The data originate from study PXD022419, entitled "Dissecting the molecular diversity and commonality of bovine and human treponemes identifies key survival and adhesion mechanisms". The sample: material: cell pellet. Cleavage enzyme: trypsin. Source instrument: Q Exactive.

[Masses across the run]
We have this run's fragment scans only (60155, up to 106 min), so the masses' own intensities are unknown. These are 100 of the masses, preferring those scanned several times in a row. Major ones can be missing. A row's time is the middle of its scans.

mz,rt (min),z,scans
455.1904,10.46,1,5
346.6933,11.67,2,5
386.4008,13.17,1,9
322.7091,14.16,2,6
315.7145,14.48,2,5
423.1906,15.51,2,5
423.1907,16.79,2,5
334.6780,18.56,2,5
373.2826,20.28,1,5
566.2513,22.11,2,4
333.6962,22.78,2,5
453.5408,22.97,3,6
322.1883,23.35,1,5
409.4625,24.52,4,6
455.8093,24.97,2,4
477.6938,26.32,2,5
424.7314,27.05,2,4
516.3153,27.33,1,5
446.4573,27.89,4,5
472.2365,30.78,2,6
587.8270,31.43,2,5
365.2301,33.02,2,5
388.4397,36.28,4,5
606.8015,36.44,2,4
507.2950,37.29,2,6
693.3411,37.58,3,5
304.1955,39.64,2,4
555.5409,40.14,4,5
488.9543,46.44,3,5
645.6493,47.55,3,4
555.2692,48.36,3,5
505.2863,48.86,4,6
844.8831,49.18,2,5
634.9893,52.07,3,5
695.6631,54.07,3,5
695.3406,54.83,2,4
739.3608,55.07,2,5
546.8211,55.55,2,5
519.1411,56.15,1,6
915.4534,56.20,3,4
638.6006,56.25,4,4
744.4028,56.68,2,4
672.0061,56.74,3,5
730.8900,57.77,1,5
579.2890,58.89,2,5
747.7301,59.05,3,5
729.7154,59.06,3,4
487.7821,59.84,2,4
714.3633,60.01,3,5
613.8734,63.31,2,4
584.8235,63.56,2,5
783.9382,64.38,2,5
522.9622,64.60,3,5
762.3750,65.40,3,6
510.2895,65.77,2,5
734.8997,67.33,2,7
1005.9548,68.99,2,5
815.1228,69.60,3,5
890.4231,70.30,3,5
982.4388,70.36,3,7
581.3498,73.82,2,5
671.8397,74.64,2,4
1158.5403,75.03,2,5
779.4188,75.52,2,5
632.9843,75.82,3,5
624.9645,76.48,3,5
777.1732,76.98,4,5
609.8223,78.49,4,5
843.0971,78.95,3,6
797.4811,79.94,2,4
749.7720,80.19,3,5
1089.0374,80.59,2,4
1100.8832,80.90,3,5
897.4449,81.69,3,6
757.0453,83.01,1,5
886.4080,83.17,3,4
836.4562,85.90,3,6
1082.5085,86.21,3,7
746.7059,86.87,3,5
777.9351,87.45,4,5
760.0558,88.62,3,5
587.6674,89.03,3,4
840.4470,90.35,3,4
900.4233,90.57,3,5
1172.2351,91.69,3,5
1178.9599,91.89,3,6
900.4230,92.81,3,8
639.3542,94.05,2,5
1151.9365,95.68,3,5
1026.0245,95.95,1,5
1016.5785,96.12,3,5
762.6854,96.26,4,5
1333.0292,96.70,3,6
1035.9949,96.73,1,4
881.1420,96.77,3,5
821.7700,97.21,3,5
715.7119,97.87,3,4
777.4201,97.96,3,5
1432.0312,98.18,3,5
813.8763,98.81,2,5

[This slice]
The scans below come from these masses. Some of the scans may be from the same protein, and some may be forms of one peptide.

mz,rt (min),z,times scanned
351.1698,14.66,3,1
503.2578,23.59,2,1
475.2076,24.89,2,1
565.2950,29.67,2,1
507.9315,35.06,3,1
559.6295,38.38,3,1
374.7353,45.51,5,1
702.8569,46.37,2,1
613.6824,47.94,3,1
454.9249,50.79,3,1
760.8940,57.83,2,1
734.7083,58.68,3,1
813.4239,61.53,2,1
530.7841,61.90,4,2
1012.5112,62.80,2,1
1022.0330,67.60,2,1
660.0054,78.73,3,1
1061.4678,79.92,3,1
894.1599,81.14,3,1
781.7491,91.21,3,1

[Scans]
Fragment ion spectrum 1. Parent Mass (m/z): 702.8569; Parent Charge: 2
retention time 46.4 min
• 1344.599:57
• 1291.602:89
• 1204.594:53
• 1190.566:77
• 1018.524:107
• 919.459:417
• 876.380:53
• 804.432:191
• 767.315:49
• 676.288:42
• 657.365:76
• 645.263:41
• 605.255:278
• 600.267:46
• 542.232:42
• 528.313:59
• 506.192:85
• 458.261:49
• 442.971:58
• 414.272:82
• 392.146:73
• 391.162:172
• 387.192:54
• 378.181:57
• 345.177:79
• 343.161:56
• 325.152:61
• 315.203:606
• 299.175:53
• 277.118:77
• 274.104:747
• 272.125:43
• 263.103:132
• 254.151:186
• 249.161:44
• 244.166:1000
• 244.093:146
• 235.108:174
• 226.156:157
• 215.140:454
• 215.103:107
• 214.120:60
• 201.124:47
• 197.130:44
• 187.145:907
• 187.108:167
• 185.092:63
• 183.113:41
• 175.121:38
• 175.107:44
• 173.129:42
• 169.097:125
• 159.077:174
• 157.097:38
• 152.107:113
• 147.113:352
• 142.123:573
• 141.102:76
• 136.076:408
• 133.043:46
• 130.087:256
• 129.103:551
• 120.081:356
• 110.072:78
Peak identities:
mz,ion
147.11,y_1 +K
244.17,y_2 +P
315.20,y_3 +A
414.27,y_4 +V
528.31,y_5 +N
657.37,y_6 +E
804.43,y_7 +F
919.46,y_8 +D
1018.52,y_9 +V
1190.57,y_11 +GD
1291.60,y_12 +T
215.14,b_2 +IT
387.19,b_4 +GD
129.10,y_1-H2O
130.09,y_1-NH3
226.16,y_2-H2O
197.13,b_2-H2O
254.15,b_3-H2O
187.15,a_2
141.10,internal-AP-CO
159.08,internal-TG
169.10,internal-AP
187.11,internal-DV-CO
214.12,internal-NV
215.10,internal-DV
235.11,internal-DF-CO
244.09,internal-EN
263.10,internal-DF
272.13,internal-GDV
274.10,internal-TGD
277.12,internal-FE
325.15,internal-ENV-H2O
343.16,internal-ENV
391.16,internal-FEN
392.15,internal-DFE
506.19,internal-DFEN
120.08,imm. F
What it could be:
- ITGDVDFENVAPK: 99%
Source protein: Bifunctional protein FolD (folD, A0A0B7GUD2, Treponema phagedenis)

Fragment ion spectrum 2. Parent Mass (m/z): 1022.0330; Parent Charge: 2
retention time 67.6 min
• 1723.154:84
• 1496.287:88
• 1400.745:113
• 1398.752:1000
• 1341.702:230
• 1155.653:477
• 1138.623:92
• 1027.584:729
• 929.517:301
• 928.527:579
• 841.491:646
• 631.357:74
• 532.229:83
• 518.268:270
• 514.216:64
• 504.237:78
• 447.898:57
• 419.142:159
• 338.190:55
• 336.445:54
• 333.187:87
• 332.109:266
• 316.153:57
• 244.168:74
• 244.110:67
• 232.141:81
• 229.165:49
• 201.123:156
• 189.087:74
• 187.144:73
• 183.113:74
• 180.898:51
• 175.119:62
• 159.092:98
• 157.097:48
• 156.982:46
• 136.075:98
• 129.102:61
Peak identities:
mz,ion
175.12,y_1 +R
232.14,y_2 +G
333.19,y_3 +T
518.27,y_5 +NA
631.36,y_6 +I
841.49,y_8 +PL
928.53,y_9 +S
1027.58,y_10 +V
1155.65,y_11 +Q
1398.75,y_13 +GW
201.12,b_2 +LS
532.23,b_5 +TDD
1138.62,y_11-NH3
183.11,b_2-H2O
514.22,b_5-H2O
189.09,internal-ST
244.11,internal-GW
332.11,internal-TDD
419.14,internal-STDD
159.09,imm. W
What it could be:
- LSTDDIGWQVSPLINATGR: 99%
Source protein: Single-stranded-DNA-specific exonuclease RecJ (recJ, A0A0B7GSF0, Treponema phagedenis)

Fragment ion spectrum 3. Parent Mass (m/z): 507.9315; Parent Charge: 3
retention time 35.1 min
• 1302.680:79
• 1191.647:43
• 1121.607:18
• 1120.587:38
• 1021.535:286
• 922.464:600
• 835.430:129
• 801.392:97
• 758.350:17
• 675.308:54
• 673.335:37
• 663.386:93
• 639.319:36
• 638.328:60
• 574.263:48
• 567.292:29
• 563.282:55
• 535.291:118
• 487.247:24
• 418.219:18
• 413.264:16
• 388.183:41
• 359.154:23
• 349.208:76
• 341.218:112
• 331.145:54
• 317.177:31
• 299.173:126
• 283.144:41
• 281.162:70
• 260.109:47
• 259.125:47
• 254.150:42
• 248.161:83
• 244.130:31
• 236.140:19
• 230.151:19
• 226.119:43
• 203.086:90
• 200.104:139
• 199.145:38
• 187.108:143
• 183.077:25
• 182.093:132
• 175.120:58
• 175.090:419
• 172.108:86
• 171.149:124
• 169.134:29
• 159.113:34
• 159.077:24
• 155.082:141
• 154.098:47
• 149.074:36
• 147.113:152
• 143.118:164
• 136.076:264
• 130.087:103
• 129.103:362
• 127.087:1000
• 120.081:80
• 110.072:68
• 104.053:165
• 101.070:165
Peak identities:
mz,ion
147.11,y_1 +K
248.16,y_2 +T
349.21,y_3 +T
535.29,y_4 +W
663.39,y_5 +K
835.43,y_7 +GD
418.22,y_7++
922.46,y_8 +S
1021.54,y_9 +V
1120.59,y_10 +V
1191.65,y_11 +A
203.09,b_2 +AM
331.15,b_3 +Q
129.10,y_1-H2O
130.09,y_1-NH3
230.15,y_2-H2O
1302.68,y_12-NH3
175.09,a_2
226.12,internal-VSG-H2O
244.13,internal-VSG
299.17,internal-QAV
359.15,internal-VSGD
388.18,internal-SGDK
101.07,imm. Q
104.05,imm. M
What it could be:
- AMQAVVSGDKWTTK: 99%
Source protein: Flagellar assembly factor FliW (fliW, A0A0B7GXC3, Treponema phagedenis)

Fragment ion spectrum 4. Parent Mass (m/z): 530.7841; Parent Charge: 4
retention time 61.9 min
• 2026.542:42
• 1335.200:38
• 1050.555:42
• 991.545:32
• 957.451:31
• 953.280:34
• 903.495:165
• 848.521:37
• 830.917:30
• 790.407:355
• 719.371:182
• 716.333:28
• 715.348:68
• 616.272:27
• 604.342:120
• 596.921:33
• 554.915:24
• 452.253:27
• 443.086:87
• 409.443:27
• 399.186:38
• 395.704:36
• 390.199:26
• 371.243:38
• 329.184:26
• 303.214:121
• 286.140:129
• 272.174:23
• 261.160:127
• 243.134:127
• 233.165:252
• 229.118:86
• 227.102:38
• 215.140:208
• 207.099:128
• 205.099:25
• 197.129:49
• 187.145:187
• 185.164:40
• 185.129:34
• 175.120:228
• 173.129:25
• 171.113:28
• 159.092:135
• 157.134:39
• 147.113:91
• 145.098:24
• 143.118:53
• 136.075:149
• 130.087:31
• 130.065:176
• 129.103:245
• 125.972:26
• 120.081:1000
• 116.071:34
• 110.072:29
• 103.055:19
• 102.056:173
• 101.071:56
Peak identities:
mz,ion
175.12,y_1 +R
303.21,y_2 +K
604.34,y_5 +TAE
719.37,y_6 +D
790.41,y_7 +A
395.70,y_7++
903.50,y_8 +L
452.25,y_8++
1050.56,y_9 +F
715.35,b_7
157.13,internal-AI-CO
185.13,internal-AI
215.14,internal-IE-CO
227.10,internal-PE
233.17,internal-LF-CO
243.13,internal-IE
261.16,internal-LF
329.18,internal-AEK
399.19,internal-PETA
102.06,imm. E
120.08,imm. F
What it could be:
- MGKPETAIELFLADTAEKR: 90%
Source protein: Single-stranded-DNA-specific exonuclease RecJ (recJ, A0A0B7GSF0, Treponema phagedenis)

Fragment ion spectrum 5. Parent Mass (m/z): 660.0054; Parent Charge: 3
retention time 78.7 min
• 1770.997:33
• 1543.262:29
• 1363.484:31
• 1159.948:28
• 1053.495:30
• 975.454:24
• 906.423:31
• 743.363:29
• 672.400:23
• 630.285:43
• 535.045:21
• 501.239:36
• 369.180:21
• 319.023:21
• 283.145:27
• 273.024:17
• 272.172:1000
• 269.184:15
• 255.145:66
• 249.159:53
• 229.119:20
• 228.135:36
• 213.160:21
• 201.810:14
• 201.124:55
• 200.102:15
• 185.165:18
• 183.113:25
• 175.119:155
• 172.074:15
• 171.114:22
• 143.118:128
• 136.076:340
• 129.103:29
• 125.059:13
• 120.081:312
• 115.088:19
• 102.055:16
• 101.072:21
Peak identities:
mz,ion
175.12,y_1 +R
272.17,y_2 +P
501.24,y_4 +ND
630.29,y_5 +E
743.36,y_6 +L
906.42,y_7 +Y
1053.50,y_8 +F
171.11,b_2 +GI
255.15,y_2-NH3
143.12,a_2
201.12,internal-DI-CO
228.14,internal-IN
229.12,internal-DI
102.06,imm. E
120.08,imm. F
136.08,imm. Y
What it could be:
- GIINGEDILFYLENDPR: 99%
Source protein: Single-stranded-DNA-specific exonuclease RecJ (recJ, A0A0B7GSF0, Treponema phagedenis)

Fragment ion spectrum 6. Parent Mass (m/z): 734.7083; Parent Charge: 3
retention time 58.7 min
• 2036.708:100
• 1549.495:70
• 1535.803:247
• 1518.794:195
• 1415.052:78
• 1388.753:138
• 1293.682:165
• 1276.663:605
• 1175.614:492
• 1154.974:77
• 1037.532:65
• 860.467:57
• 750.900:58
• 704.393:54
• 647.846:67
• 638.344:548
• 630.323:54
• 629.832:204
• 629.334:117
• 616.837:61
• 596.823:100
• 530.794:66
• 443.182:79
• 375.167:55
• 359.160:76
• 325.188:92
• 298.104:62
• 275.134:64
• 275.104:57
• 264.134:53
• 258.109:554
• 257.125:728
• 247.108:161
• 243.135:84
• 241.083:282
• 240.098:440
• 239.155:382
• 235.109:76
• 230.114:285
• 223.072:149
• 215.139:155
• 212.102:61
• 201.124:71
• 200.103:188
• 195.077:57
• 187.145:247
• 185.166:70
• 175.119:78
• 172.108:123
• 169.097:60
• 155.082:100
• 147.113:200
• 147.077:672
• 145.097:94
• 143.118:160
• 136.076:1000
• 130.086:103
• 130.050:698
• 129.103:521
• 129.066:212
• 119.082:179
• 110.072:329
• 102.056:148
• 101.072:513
Peak identities:
mz,ion
147.08,y_1 +Q
275.13,y_2 +Q
1037.53,y_18++
200.10,b_2 +QA
257.13,b_3 +G
596.82,b_11++
1293.68,b_12 +T
1535.80,b_14 +IE
129.07,y_1-H2O
130.05,y_1-NH3
258.11,y_2-NH3
359.16,y_3-NH3
240.10,b_3-NH3
860.47,b_8-NH3
530.79,b_10-NH3++
1175.61,b_11-NH3
1276.66,b_12-NH3
638.34,b_12-H2O++
1388.75,b_13-H2O
1518.79,b_14-NH3
101.07,a_1
172.11,a_2
187.15,internal-TI-CO
201.12,internal-LS
212.10,internal-TQ-H2O
215.14,internal-TI
230.11,internal-TQ
243.14,internal-LE
102.06,imm. E
110.07,imm. H
136.08,imm. Y
What it could be:
- QAGIKLEHLSDTIEQYTQQ: 90%
Source protein: Cell division protein DedD (FUT82_00650, A0A0B7GUI1, Treponema phagedenis)

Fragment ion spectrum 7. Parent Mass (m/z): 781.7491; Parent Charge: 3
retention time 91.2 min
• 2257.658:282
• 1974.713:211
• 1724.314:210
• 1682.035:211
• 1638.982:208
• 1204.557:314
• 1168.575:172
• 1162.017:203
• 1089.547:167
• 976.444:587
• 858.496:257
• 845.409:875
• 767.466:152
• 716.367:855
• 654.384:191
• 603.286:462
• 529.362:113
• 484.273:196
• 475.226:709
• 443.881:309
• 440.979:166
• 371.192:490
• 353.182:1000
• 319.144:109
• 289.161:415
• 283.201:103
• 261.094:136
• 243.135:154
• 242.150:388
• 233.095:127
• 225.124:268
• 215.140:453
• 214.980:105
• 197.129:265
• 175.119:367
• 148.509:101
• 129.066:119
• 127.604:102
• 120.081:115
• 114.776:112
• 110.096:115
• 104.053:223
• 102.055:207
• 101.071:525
Peak identities:
mz,ion
175.12,y_1 +R
289.16,y_2 +N
475.23,y_4 +GE
603.29,y_5 +Q
716.37,y_6 +L
845.41,y_7 +E
976.44,y_8 +M
1089.55,y_9 +L
1204.56,y_10 +D
243.14,b_2 +EL
371.19,b_3 +Q
484.27,b_4 +L
654.38,b_6 +VA
767.47,b_7 +L
225.12,b_2-H2O
353.18,b_3-H2O
102.06,a_1
215.14,a_2
242.15,internal-LQ
101.07,imm. Q
104.05,imm. M
What it could be:
- ELQLVALSTIADLMELQGENR: 99%
Source protein: Single-stranded-DNA-specific exonuclease RecJ (recJ, A0A0B7GSF0, Treponema phagedenis)

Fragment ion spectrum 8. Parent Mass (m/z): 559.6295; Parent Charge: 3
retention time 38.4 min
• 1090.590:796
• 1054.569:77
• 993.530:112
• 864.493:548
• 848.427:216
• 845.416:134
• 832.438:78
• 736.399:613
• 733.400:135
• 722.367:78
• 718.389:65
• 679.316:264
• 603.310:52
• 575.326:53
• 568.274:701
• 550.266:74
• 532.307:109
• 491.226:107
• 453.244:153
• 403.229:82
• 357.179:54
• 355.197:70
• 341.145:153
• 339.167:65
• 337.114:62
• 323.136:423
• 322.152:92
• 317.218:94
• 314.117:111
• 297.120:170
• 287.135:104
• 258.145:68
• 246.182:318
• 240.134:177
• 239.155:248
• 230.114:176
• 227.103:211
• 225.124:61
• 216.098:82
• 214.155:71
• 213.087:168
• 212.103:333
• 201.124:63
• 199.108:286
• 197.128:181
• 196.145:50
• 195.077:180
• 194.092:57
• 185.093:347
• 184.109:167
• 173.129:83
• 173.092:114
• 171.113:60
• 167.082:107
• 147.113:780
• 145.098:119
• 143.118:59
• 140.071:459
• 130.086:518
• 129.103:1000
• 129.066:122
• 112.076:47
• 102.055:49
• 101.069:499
Peak identities:
mz,ion
147.11,y_1 +K
246.18,y_2 +V
317.22,y_3 +A
173.09,b_2 +TA
129.10,y_1-H2O
130.09,y_1-NH3
145.10,a_2
102.06,imm. E
What it could be:
- TAYILGAGPC(+57.02)LENAVK: 90%
Source protein: 6-hydroxymethylpterin diphosphokinase MptE-like domain-containing protein (TPE_2598, S5ZX94, Treponema pedis)

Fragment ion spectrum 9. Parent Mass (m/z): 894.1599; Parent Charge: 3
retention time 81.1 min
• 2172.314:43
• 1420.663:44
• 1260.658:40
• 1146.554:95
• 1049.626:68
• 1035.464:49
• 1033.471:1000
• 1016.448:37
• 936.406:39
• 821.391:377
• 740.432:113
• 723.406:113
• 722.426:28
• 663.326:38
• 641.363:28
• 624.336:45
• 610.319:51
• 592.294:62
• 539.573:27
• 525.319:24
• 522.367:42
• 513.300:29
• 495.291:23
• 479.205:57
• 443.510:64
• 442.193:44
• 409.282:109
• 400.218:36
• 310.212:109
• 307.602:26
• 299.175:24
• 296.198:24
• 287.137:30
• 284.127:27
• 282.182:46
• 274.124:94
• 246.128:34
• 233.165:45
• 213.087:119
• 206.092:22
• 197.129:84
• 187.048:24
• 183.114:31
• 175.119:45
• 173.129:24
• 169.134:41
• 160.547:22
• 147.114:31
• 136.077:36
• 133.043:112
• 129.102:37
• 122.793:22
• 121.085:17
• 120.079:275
Peak identities:
mz,ion
175.12,y_1 +R
479.21,y_4 +GSC(+57.02)
592.29,y_5 +I
663.33,y_6 +A
821.39,y_8 +GT
936.41,y_9 +D
1033.47,y_10 +P
1146.55,y_11 +L
299.18,b_3 +LAN
400.22,b_4 +T
513.30,b_5 +L
641.36,b_6 +Q
740.43,b_7 +V
1049.63,b_10 +PVI
1016.45,y_10-NH3
495.29,b_5-H2O
624.34,b_6-NH3
722.43,b_7-H2O
723.41,b_7-NH3
169.13,internal-VP-CO
197.13,internal-VP
213.09,internal-PD
246.13,internal-IC(+57.02)-CO
274.12,internal-IC(+57.02)
287.14,internal-ANT
296.20,internal-VPV
310.21,internal-PVI
409.28,internal-VPVI
442.19,internal-PDGTA
522.37,internal-PVIVI
133.04,imm. C(cam)
What it could be:
- LANTLQVPVIVIC(+57.02)ILPDGTAIGSC(+57.02)R: 99%
Source protein: Single-stranded-DNA-specific exonuclease RecJ (recJ, A0A0B7GSF0, Treponema phagedenis)

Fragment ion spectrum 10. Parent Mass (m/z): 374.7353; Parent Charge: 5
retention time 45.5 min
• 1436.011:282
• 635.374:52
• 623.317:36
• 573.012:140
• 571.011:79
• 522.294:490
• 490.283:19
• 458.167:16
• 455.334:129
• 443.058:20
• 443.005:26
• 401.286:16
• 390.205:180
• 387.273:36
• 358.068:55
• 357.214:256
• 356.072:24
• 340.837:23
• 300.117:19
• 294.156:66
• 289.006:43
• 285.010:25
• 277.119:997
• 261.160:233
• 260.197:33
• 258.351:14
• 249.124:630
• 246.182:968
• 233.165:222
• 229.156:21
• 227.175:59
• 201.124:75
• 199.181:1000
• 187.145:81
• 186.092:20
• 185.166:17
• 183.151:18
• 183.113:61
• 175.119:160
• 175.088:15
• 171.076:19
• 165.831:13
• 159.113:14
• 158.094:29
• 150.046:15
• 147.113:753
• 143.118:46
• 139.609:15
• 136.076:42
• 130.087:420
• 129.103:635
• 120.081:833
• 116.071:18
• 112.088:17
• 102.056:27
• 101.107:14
Peak identities: -
What it could be: no confident match

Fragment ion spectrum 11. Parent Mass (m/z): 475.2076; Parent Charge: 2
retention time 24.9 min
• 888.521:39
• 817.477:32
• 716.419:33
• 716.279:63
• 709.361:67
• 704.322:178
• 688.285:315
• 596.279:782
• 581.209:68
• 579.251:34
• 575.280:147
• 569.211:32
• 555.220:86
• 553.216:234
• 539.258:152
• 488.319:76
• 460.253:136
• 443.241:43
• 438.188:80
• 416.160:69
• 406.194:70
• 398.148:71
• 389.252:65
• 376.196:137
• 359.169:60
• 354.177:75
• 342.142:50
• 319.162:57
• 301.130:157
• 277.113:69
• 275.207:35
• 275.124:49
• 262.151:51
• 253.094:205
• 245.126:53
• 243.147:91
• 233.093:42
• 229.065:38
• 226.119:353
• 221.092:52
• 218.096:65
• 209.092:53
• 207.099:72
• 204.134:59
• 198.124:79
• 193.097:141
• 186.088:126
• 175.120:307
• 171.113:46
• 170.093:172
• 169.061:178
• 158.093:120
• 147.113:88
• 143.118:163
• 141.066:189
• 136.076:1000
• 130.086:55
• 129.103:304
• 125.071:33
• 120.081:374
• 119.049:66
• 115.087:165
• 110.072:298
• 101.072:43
Peak identities:
mz,ion
175.12,y_1 +R
460.25,y_4 +AVD
575.28,y_5 +D
704.32,y_6 +E
158.09,y_1-NH3
229.07,b_2-NH3
218.10,a_2
What it could be:
- NMEDAVDR: 90%
Source protein: Single-stranded-DNA-specific exonuclease RecJ (recJ, A0A0B7GSF0, Treponema phagedenis)
Likely interfering peptide: YHHDYIGYNSR [z=3] - y_2 262.15, b_2 301.13, y_3 376.20, b_3 438.19, y_4 539.26, b_4 553.22, y_5 596.28, y_6 709.36, b_5 716.28

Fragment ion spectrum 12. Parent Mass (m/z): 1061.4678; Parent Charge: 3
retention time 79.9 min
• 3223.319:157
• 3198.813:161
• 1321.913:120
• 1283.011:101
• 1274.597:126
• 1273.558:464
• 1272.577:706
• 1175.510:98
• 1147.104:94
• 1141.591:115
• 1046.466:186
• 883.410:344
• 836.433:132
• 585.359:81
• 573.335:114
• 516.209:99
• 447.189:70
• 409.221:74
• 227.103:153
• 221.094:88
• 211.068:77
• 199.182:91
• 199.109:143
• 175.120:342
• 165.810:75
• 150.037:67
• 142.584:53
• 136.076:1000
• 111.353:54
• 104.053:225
Peak identities:
mz,ion
175.12,y_1 +R
409.22,y_3 +YA
883.41,y_8
1046.47,y_9 +Y
1175.51,y_10 +E
1272.58,y_11 +P
221.09,b_2 +GY
199.11,internal-PE-CO
227.10,internal-PE
447.19,internal-PEYG
104.05,imm. M
136.08,imm. Y
What it could be:
- GYYDAAVNAYQTYLADMPEYGMQSAYAR: 90%
Source protein: Tetratricopeptide repeat protein (FUT82_16305, A0A0B7H1E2, Treponema phagedenis)

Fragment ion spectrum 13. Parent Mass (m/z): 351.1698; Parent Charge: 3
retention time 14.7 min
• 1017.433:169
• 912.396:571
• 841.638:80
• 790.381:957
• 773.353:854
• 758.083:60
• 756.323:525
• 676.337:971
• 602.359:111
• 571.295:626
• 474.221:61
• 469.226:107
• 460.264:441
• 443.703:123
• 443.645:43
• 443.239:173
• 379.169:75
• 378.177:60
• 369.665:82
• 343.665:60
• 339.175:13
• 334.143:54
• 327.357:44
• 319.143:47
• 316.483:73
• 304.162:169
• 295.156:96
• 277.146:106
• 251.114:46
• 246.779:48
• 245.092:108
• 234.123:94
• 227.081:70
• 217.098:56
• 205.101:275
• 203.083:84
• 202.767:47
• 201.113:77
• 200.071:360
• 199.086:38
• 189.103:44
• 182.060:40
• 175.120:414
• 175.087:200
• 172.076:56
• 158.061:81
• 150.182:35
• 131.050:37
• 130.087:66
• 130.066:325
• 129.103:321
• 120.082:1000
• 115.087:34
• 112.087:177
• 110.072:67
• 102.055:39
Peak identities:
mz,ion
175.12,y_1 +R
304.16,y_2 +E
460.26,y_3 +R
295.16,y_4++ +E
676.34,y_5 +S
790.38,y_6 +N
469.23,y_7++ +F
443.24,y_3-NH3
571.30,y_4-H2O
773.35,y_6-NH3
245.09,b_2-NH3
234.12,a_2
102.06,imm. E
112.09,imm. R-NH3
120.08,imm. F
What it could be:
- NFNSERER: 99%
Source protein: Tetratricopeptide repeat protein (FUT82_16305, A0A0B7H1E2, Treponema phagedenis)

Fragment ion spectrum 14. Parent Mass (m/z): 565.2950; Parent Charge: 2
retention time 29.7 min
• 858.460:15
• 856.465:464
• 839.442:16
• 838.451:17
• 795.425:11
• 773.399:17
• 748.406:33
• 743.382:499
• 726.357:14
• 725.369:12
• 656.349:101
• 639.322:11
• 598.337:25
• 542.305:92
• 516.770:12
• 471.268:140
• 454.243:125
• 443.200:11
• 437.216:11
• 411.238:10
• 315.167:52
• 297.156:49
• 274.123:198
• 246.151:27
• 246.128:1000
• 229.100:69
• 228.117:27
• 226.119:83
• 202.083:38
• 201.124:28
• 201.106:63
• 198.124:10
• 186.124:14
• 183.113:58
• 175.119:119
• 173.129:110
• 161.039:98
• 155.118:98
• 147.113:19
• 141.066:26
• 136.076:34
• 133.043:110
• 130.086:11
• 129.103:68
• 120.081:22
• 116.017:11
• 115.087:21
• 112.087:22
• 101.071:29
Peak identities:
mz,ion
175.12,y_1 +R
471.27,y_4 +PQA
542.31,y_5 +A
656.35,y_6 +N
743.38,y_7 +S
856.47,y_8 +I
274.12,b_2 +C(+57.02)I
454.24,y_4-NH3
639.32,y_6-NH3
725.37,y_7-H2O
726.36,y_7-NH3
838.45,y_8-H2O
839.44,y_8-NH3
133.04,a_1
246.13,a_2
173.13,internal-IS-CO
183.11,internal-IS-H2O
198.12,internal-PQ-CO
201.12,internal-IS
202.08,internal-SN
226.12,internal-PQ
297.16,internal-APQ
315.17,internal-ISN
101.07,imm. Q
112.09,imm. R-NH3
What it could be:
- C(+57.02)IISNAPQAR: 99%
Source protein: Tetratricopeptide repeat protein (FUT82_16305, A0A0B7H1E2, Treponema phagedenis)

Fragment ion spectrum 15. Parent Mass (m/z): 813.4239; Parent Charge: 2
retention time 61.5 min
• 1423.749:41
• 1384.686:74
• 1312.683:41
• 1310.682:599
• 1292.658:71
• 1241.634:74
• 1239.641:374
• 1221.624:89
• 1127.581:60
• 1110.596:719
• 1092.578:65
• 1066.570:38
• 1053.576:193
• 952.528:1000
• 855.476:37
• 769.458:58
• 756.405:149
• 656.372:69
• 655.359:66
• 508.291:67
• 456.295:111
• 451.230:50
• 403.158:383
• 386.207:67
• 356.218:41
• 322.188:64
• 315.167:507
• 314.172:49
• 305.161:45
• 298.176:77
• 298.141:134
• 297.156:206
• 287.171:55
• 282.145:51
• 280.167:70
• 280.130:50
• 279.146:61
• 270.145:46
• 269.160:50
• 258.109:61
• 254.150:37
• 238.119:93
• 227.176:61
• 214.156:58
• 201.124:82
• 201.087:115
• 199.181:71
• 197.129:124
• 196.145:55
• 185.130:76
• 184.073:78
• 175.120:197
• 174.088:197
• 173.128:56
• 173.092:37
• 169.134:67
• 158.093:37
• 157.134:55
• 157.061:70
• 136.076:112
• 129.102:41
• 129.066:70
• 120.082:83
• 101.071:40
Peak identities:
mz,ion
175.12,y_1 +R
322.19,y_2 +F
508.29,y_4 +SV
655.36,y_5 +F
756.41,y_6 +T
855.48,y_7 +V
952.53,y_8 +P
1053.58,y_9 +T
1110.60,y_10 +G
1239.64,y_11 +E
1310.68,y_12 +A
315.17,b_3 +NSL
386.21,b_4 +A
158.09,y_1-NH3
305.16,y_2-NH3
1092.58,y_10-H2O
1221.62,y_11-H2O
1292.66,y_12-H2O
184.07,b_2-H2O
297.16,b_3-H2O
298.14,b_3-NH3
174.09,a_2
287.17,a_3
157.13,internal-LA-CO
169.13,internal-PV-CO
173.09,internal-AE-CO
173.13,internal-SL-CO
185.13,internal-LA
197.13,internal-PV
201.09,internal-AE
201.12,internal-SL
258.11,internal-AEG
280.17,internal-TPV-H2O
298.18,internal-TPV
314.17,internal-LAE
120.08,imm. F
What it could be:
- NSLAEGTPVTFSVFR isolated at M+1: 90%
Source protein: NYN domain-containing protein (FUT82_03675, A0A0B7GZI4, Treponema phagedenis)

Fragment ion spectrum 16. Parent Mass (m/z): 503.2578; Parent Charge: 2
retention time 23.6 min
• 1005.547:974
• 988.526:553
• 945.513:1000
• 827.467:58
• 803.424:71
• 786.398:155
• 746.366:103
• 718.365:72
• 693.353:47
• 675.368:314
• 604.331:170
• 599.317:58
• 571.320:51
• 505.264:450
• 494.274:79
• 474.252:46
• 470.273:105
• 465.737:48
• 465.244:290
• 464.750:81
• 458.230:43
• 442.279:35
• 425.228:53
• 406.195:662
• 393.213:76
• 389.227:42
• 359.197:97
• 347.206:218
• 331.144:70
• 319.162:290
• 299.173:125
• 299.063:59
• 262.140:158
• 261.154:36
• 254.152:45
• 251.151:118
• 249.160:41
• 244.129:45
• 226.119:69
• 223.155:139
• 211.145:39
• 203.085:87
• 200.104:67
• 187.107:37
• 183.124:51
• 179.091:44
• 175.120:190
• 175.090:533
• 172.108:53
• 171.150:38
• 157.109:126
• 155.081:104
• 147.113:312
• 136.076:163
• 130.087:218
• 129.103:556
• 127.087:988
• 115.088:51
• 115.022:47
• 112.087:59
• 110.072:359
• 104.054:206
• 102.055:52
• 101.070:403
Compared with scan 3, this peptide measures about 516.27 Da lighter. The peaks in common include scan 3's b_2, b_3 and y_1. Shifted by that mass: scan 3's y_7 to 319.16 (y_3 here), y_8 to 406.20 (y_4 here), y_9 to 505.26 (y_5 here), y_10 to 604.33 (y_6 here), y_11 to 675.37 (y_7 here).
Peak identities:
mz,ion
147.11,y_1 +K
262.14,y_2 +D
319.16,y_3 +G
406.20,y_4 +S
505.26,y_5 +V
604.33,y_6 +V
675.37,y_7 +A
803.42,y_8 +Q
203.09,b_2 +AM
331.14,b_3 +Q
129.10,y_1-H2O
130.09,y_1-NH3
244.13,y_2-H2O
786.40,y_8-NH3
393.21,y_8-H2O++
175.09,a_2
299.17,internal-QAV
101.07,imm. Q
104.05,imm. M
What it could be:
- AMQAVVSGDK: 99%
Source protein: Flagellar assembly factor FliW (fliW, A0A0B7GXC3, Treponema phagedenis)

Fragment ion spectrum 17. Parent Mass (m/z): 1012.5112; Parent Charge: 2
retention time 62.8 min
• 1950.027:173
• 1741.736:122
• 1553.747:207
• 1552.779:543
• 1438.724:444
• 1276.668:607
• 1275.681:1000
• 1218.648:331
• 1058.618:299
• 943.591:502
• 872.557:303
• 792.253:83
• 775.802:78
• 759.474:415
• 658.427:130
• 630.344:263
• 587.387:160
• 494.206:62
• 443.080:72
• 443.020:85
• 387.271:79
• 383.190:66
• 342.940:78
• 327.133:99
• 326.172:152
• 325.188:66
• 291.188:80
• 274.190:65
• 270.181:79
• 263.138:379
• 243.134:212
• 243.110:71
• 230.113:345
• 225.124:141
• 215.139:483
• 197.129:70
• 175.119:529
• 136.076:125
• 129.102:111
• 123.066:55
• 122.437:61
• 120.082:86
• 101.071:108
Peak identities:
mz,ion
175.12,y_1 +R
274.19,y_2 +V
387.27,y_3 +L
587.39,y_5 +SI
658.43,y_6 +A
759.47,y_7 +T
872.56,y_8 +L
943.59,y_9 +A
1058.62,y_10 +D
1218.65,y_11 +C(+57.02)
1275.68,y_12 +G
1438.72,y_13 +Y
1552.78,y_14 +N
243.13,b_2 +EL
225.12,b_2-H2O
326.17,b_3-H2O
215.14,a_2
230.11,internal-TQ
243.11,internal-QN
101.07,imm. Q
136.08,imm. Y
What it could be:
- ELTQNYGC(+57.02)DALTASILVR: 99%
Source protein: Single-stranded-DNA-specific exonuclease RecJ (recJ, A0A0B7GSF0, Treponema phagedenis)

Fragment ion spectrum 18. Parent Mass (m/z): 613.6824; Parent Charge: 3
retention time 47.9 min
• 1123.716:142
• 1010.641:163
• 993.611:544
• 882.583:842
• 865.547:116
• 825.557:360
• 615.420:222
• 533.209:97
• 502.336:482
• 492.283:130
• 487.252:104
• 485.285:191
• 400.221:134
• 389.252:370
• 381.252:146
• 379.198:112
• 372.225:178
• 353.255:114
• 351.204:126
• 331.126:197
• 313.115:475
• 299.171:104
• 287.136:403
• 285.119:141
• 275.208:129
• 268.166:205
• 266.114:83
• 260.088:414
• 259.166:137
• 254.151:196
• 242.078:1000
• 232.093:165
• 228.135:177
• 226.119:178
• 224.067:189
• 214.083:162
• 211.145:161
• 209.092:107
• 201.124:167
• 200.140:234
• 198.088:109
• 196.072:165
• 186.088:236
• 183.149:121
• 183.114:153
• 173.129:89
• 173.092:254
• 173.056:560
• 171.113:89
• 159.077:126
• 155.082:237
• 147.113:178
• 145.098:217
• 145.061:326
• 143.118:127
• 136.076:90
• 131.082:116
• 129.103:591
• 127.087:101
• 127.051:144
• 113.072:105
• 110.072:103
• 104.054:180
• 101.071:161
Peak identities:
mz,ion
147.11,y_1 +K
275.21,y_2 +K
389.25,y_3 +N
502.34,y_4 +I
615.42,y_5 +I
825.56,y_7 +PL
882.58,y_8 +G
1010.64,y_9 +Q
1123.72,y_10 +L
173.06,b_2 +DG
260.09,b_3 +S
331.13,b_4 +A
129.10,y_1-H2O
372.23,y_3-NH3
865.55,y_8-NH3
993.61,y_9-NH3
242.08,b_3-H2O
313.12,b_4-H2O
145.06,a_2
232.09,a_3
127.09,internal-GP-CO
131.08,internal-SA-CO
143.12,internal-AV-CO
145.10,internal-TA-CO
155.08,internal-GP
159.08,internal-SA
171.11,internal-AV
173.09,internal-TA
173.13,internal-VT-CO
183.11,internal-VT-H2O
183.15,internal-PL-CO
186.09,internal-AN
200.14,internal-NL-CO
201.12,internal-VT
211.15,internal-PL
228.14,internal-NL
268.17,internal-GPL
287.14,internal-TAN
299.17,internal-ANL
381.25,internal-GPLI
400.22,internal-TANL
101.07,imm. Q
What it could be:
- DGSAVTANLQGPLIINKK: 99%
Source protein: Flagellar assembly factor FliW (fliW, A0A0B7GXC3, Treponema phagedenis)

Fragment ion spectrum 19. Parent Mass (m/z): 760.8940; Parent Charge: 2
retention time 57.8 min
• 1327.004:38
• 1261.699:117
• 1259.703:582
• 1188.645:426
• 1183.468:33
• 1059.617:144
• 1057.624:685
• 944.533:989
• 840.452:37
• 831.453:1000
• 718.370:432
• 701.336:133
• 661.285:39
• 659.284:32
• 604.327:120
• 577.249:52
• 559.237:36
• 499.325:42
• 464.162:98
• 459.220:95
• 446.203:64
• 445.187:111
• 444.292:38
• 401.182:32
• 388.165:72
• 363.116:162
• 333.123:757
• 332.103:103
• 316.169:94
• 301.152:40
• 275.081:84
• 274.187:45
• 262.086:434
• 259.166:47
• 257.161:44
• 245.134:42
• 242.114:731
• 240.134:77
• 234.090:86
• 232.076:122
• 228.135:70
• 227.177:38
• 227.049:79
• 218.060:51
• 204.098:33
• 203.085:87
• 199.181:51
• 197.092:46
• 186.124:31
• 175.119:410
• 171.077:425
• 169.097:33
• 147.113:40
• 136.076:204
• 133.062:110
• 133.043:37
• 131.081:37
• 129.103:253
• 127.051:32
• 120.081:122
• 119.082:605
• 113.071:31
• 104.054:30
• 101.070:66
Peak identities:
mz,ion
175.12,y_1 +R
274.19,y_2 +V
444.29,y_4 +GI
604.33,y_5 +C(+57.02)
718.37,y_6 +N
831.45,y_7 +I
944.53,y_8 +I
1057.62,y_9 +L
1188.65,y_10 +M
1259.70,y_11 +A
262.09,b_2 +TC(+57.02)
333.12,b_3 +A
464.16,b_4 +M
577.25,b_5 +L
257.16,y_2-NH3
701.34,y_6-NH3
559.24,b_5-H2O
234.09,a_2
199.18,internal-LI-CO
203.09,internal-AM
218.06,internal-C(+57.02)G
227.18,internal-LI
228.14,internal-IN
232.08,internal-C(+57.02)A
245.13,internal-ML
275.08,internal-NC(+57.02)
316.17,internal-AML
332.10,internal-NC(+57.02)G
363.12,internal-C(+57.02)AM
388.17,internal-INC(+57.02)
445.19,internal-INC(+57.02)G
104.05,imm. M
133.04,imm. C(cam)
What it could be:
- TC(+57.02)AMLIINC(+57.02)GIVR: 99%
Source protein: Cell division protein DedD (FUT82_00650, A0A0B7GUI1, Treponema phagedenis)

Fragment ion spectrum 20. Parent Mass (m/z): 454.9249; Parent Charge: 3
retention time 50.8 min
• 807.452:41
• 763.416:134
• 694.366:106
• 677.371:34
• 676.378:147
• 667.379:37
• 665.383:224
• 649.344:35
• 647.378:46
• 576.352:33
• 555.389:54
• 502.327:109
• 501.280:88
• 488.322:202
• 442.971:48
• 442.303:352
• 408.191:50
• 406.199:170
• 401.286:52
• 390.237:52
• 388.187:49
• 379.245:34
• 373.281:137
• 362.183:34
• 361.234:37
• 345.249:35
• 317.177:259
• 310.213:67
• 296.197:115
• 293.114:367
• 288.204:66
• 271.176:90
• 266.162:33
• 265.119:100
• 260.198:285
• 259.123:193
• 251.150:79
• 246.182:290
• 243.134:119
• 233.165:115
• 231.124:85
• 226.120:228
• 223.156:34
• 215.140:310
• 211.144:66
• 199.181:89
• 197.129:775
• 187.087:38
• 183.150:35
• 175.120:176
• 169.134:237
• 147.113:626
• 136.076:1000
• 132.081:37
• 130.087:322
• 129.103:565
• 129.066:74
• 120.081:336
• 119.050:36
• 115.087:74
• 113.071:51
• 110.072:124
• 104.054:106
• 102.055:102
Peak identities:
mz,ion
175.12,y_1 +R
288.20,y_2 +L
401.29,y_3 +L
488.32,y_4 +S
676.38,y_6 +GM
763.42,y_7 +S
501.28,b_4
271.18,y_2-NH3
104.05,imm. M
120.08,imm. F
What it could be:
- KFPQVSGMSLLR: 90%
Source protein: Single-stranded-DNA-specific exonuclease RecJ (recJ, A0A0B7GSF0, Treponema phagedenis)
Likely interfering peptide: KHIEWILPVVK [z=3] - y_1 147.11, y_2 246.18, b_2 266.16, y_3 345.25, b_3 379.25, y_4 442.30, y_5 555.39, b_5 694.37, b_6 807.45

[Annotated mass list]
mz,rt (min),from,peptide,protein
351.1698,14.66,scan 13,NFNSERER,Tetratricopeptide repeat protein (A0A0B7H1E2)
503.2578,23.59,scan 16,AMQAVVSGDK,fliW
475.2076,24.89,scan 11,NMEDAVDR,recJ
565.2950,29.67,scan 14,C(+57.02)IISNAPQAR,Tetratricopeptide repeat protein (A0A0B7H1E2)
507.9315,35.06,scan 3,AMQAVVSGDKWTTK,fliW
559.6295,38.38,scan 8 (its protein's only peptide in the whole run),TAYILGAGPC(+57.02)LENAVK,6-hydroxymethylpterin diphosphokinase MptE-like domain-containing protein (S5ZX94) (rests on one peptide)
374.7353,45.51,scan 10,no label,-
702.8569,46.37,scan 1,ITGDVDFENVAPK,folD
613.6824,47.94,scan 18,DGSAVTANLQGPLIINKK,fliW
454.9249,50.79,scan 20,KFPQVSGMSLLR,recJ
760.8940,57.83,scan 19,TC(+57.02)AMLIINC(+57.02)GIVR,Cell division protein DedD (A0A0B7GUI1)
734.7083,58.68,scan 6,QAGIKLEHLSDTIEQYTQQ,Cell division protein DedD (A0A0B7GUI1)
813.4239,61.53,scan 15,NSLAEGTPVTFSVFR isolated at M+1,NYN domain-containing protein (A0A0B7GZI4)
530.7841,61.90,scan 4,MGKPETAIELFLADTAEKR,recJ
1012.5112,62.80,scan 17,ELTQNYGC(+57.02)DALTASILVR,recJ
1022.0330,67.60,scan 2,LSTDDIGWQVSPLINATGR,recJ
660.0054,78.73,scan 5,GIINGEDILFYLENDPR,recJ
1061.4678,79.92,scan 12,GYYDAAVNAYQTYLADMPEYGMQSAYAR,Tetratricopeptide repeat protein (A0A0B7H1E2)
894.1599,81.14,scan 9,LANTLQVPVIVIC(+57.02)ILPDGTAIGSC(+57.02)R,recJ
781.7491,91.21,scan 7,ELQLVALSTIADLMELQGENR,recJ

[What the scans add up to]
- Scans 2, 4, 5, 7, 9, 11, 17 and 20: 8 peptides of Single-stranded-DNA-specific exonuclease RecJ (recJ, A0A0B7GSF0, Treponema phagedenis). These scans cover residues 15-32, 34-50, 60-67, 303-314, 357-377, 409-446 and 506-530 of its 709 residues.
- Scans 3, 16 and 18: 3 peptides of Flagellar assembly factor FliW (fliW, A0A0B7GXC3, Treponema phagedenis). These scans cover residues 100-117 and 121-134 of its 149 residues.
- Scans 6 and 19: 2 peptides of Cell division protein DedD (FUT82_00650, A0A0B7GUI1, Treponema phagedenis). These scans cover residues 116-128 and 147-165 of its 165 residues.
- Scans 12, 13 and 14: 3 peptides of Tetratricopeptide repeat protein (FUT82_16305, A0A0B7H1E2, Treponema phagedenis). These scans cover residues 76-85, 121-128 and 329-356 of its 593 residues.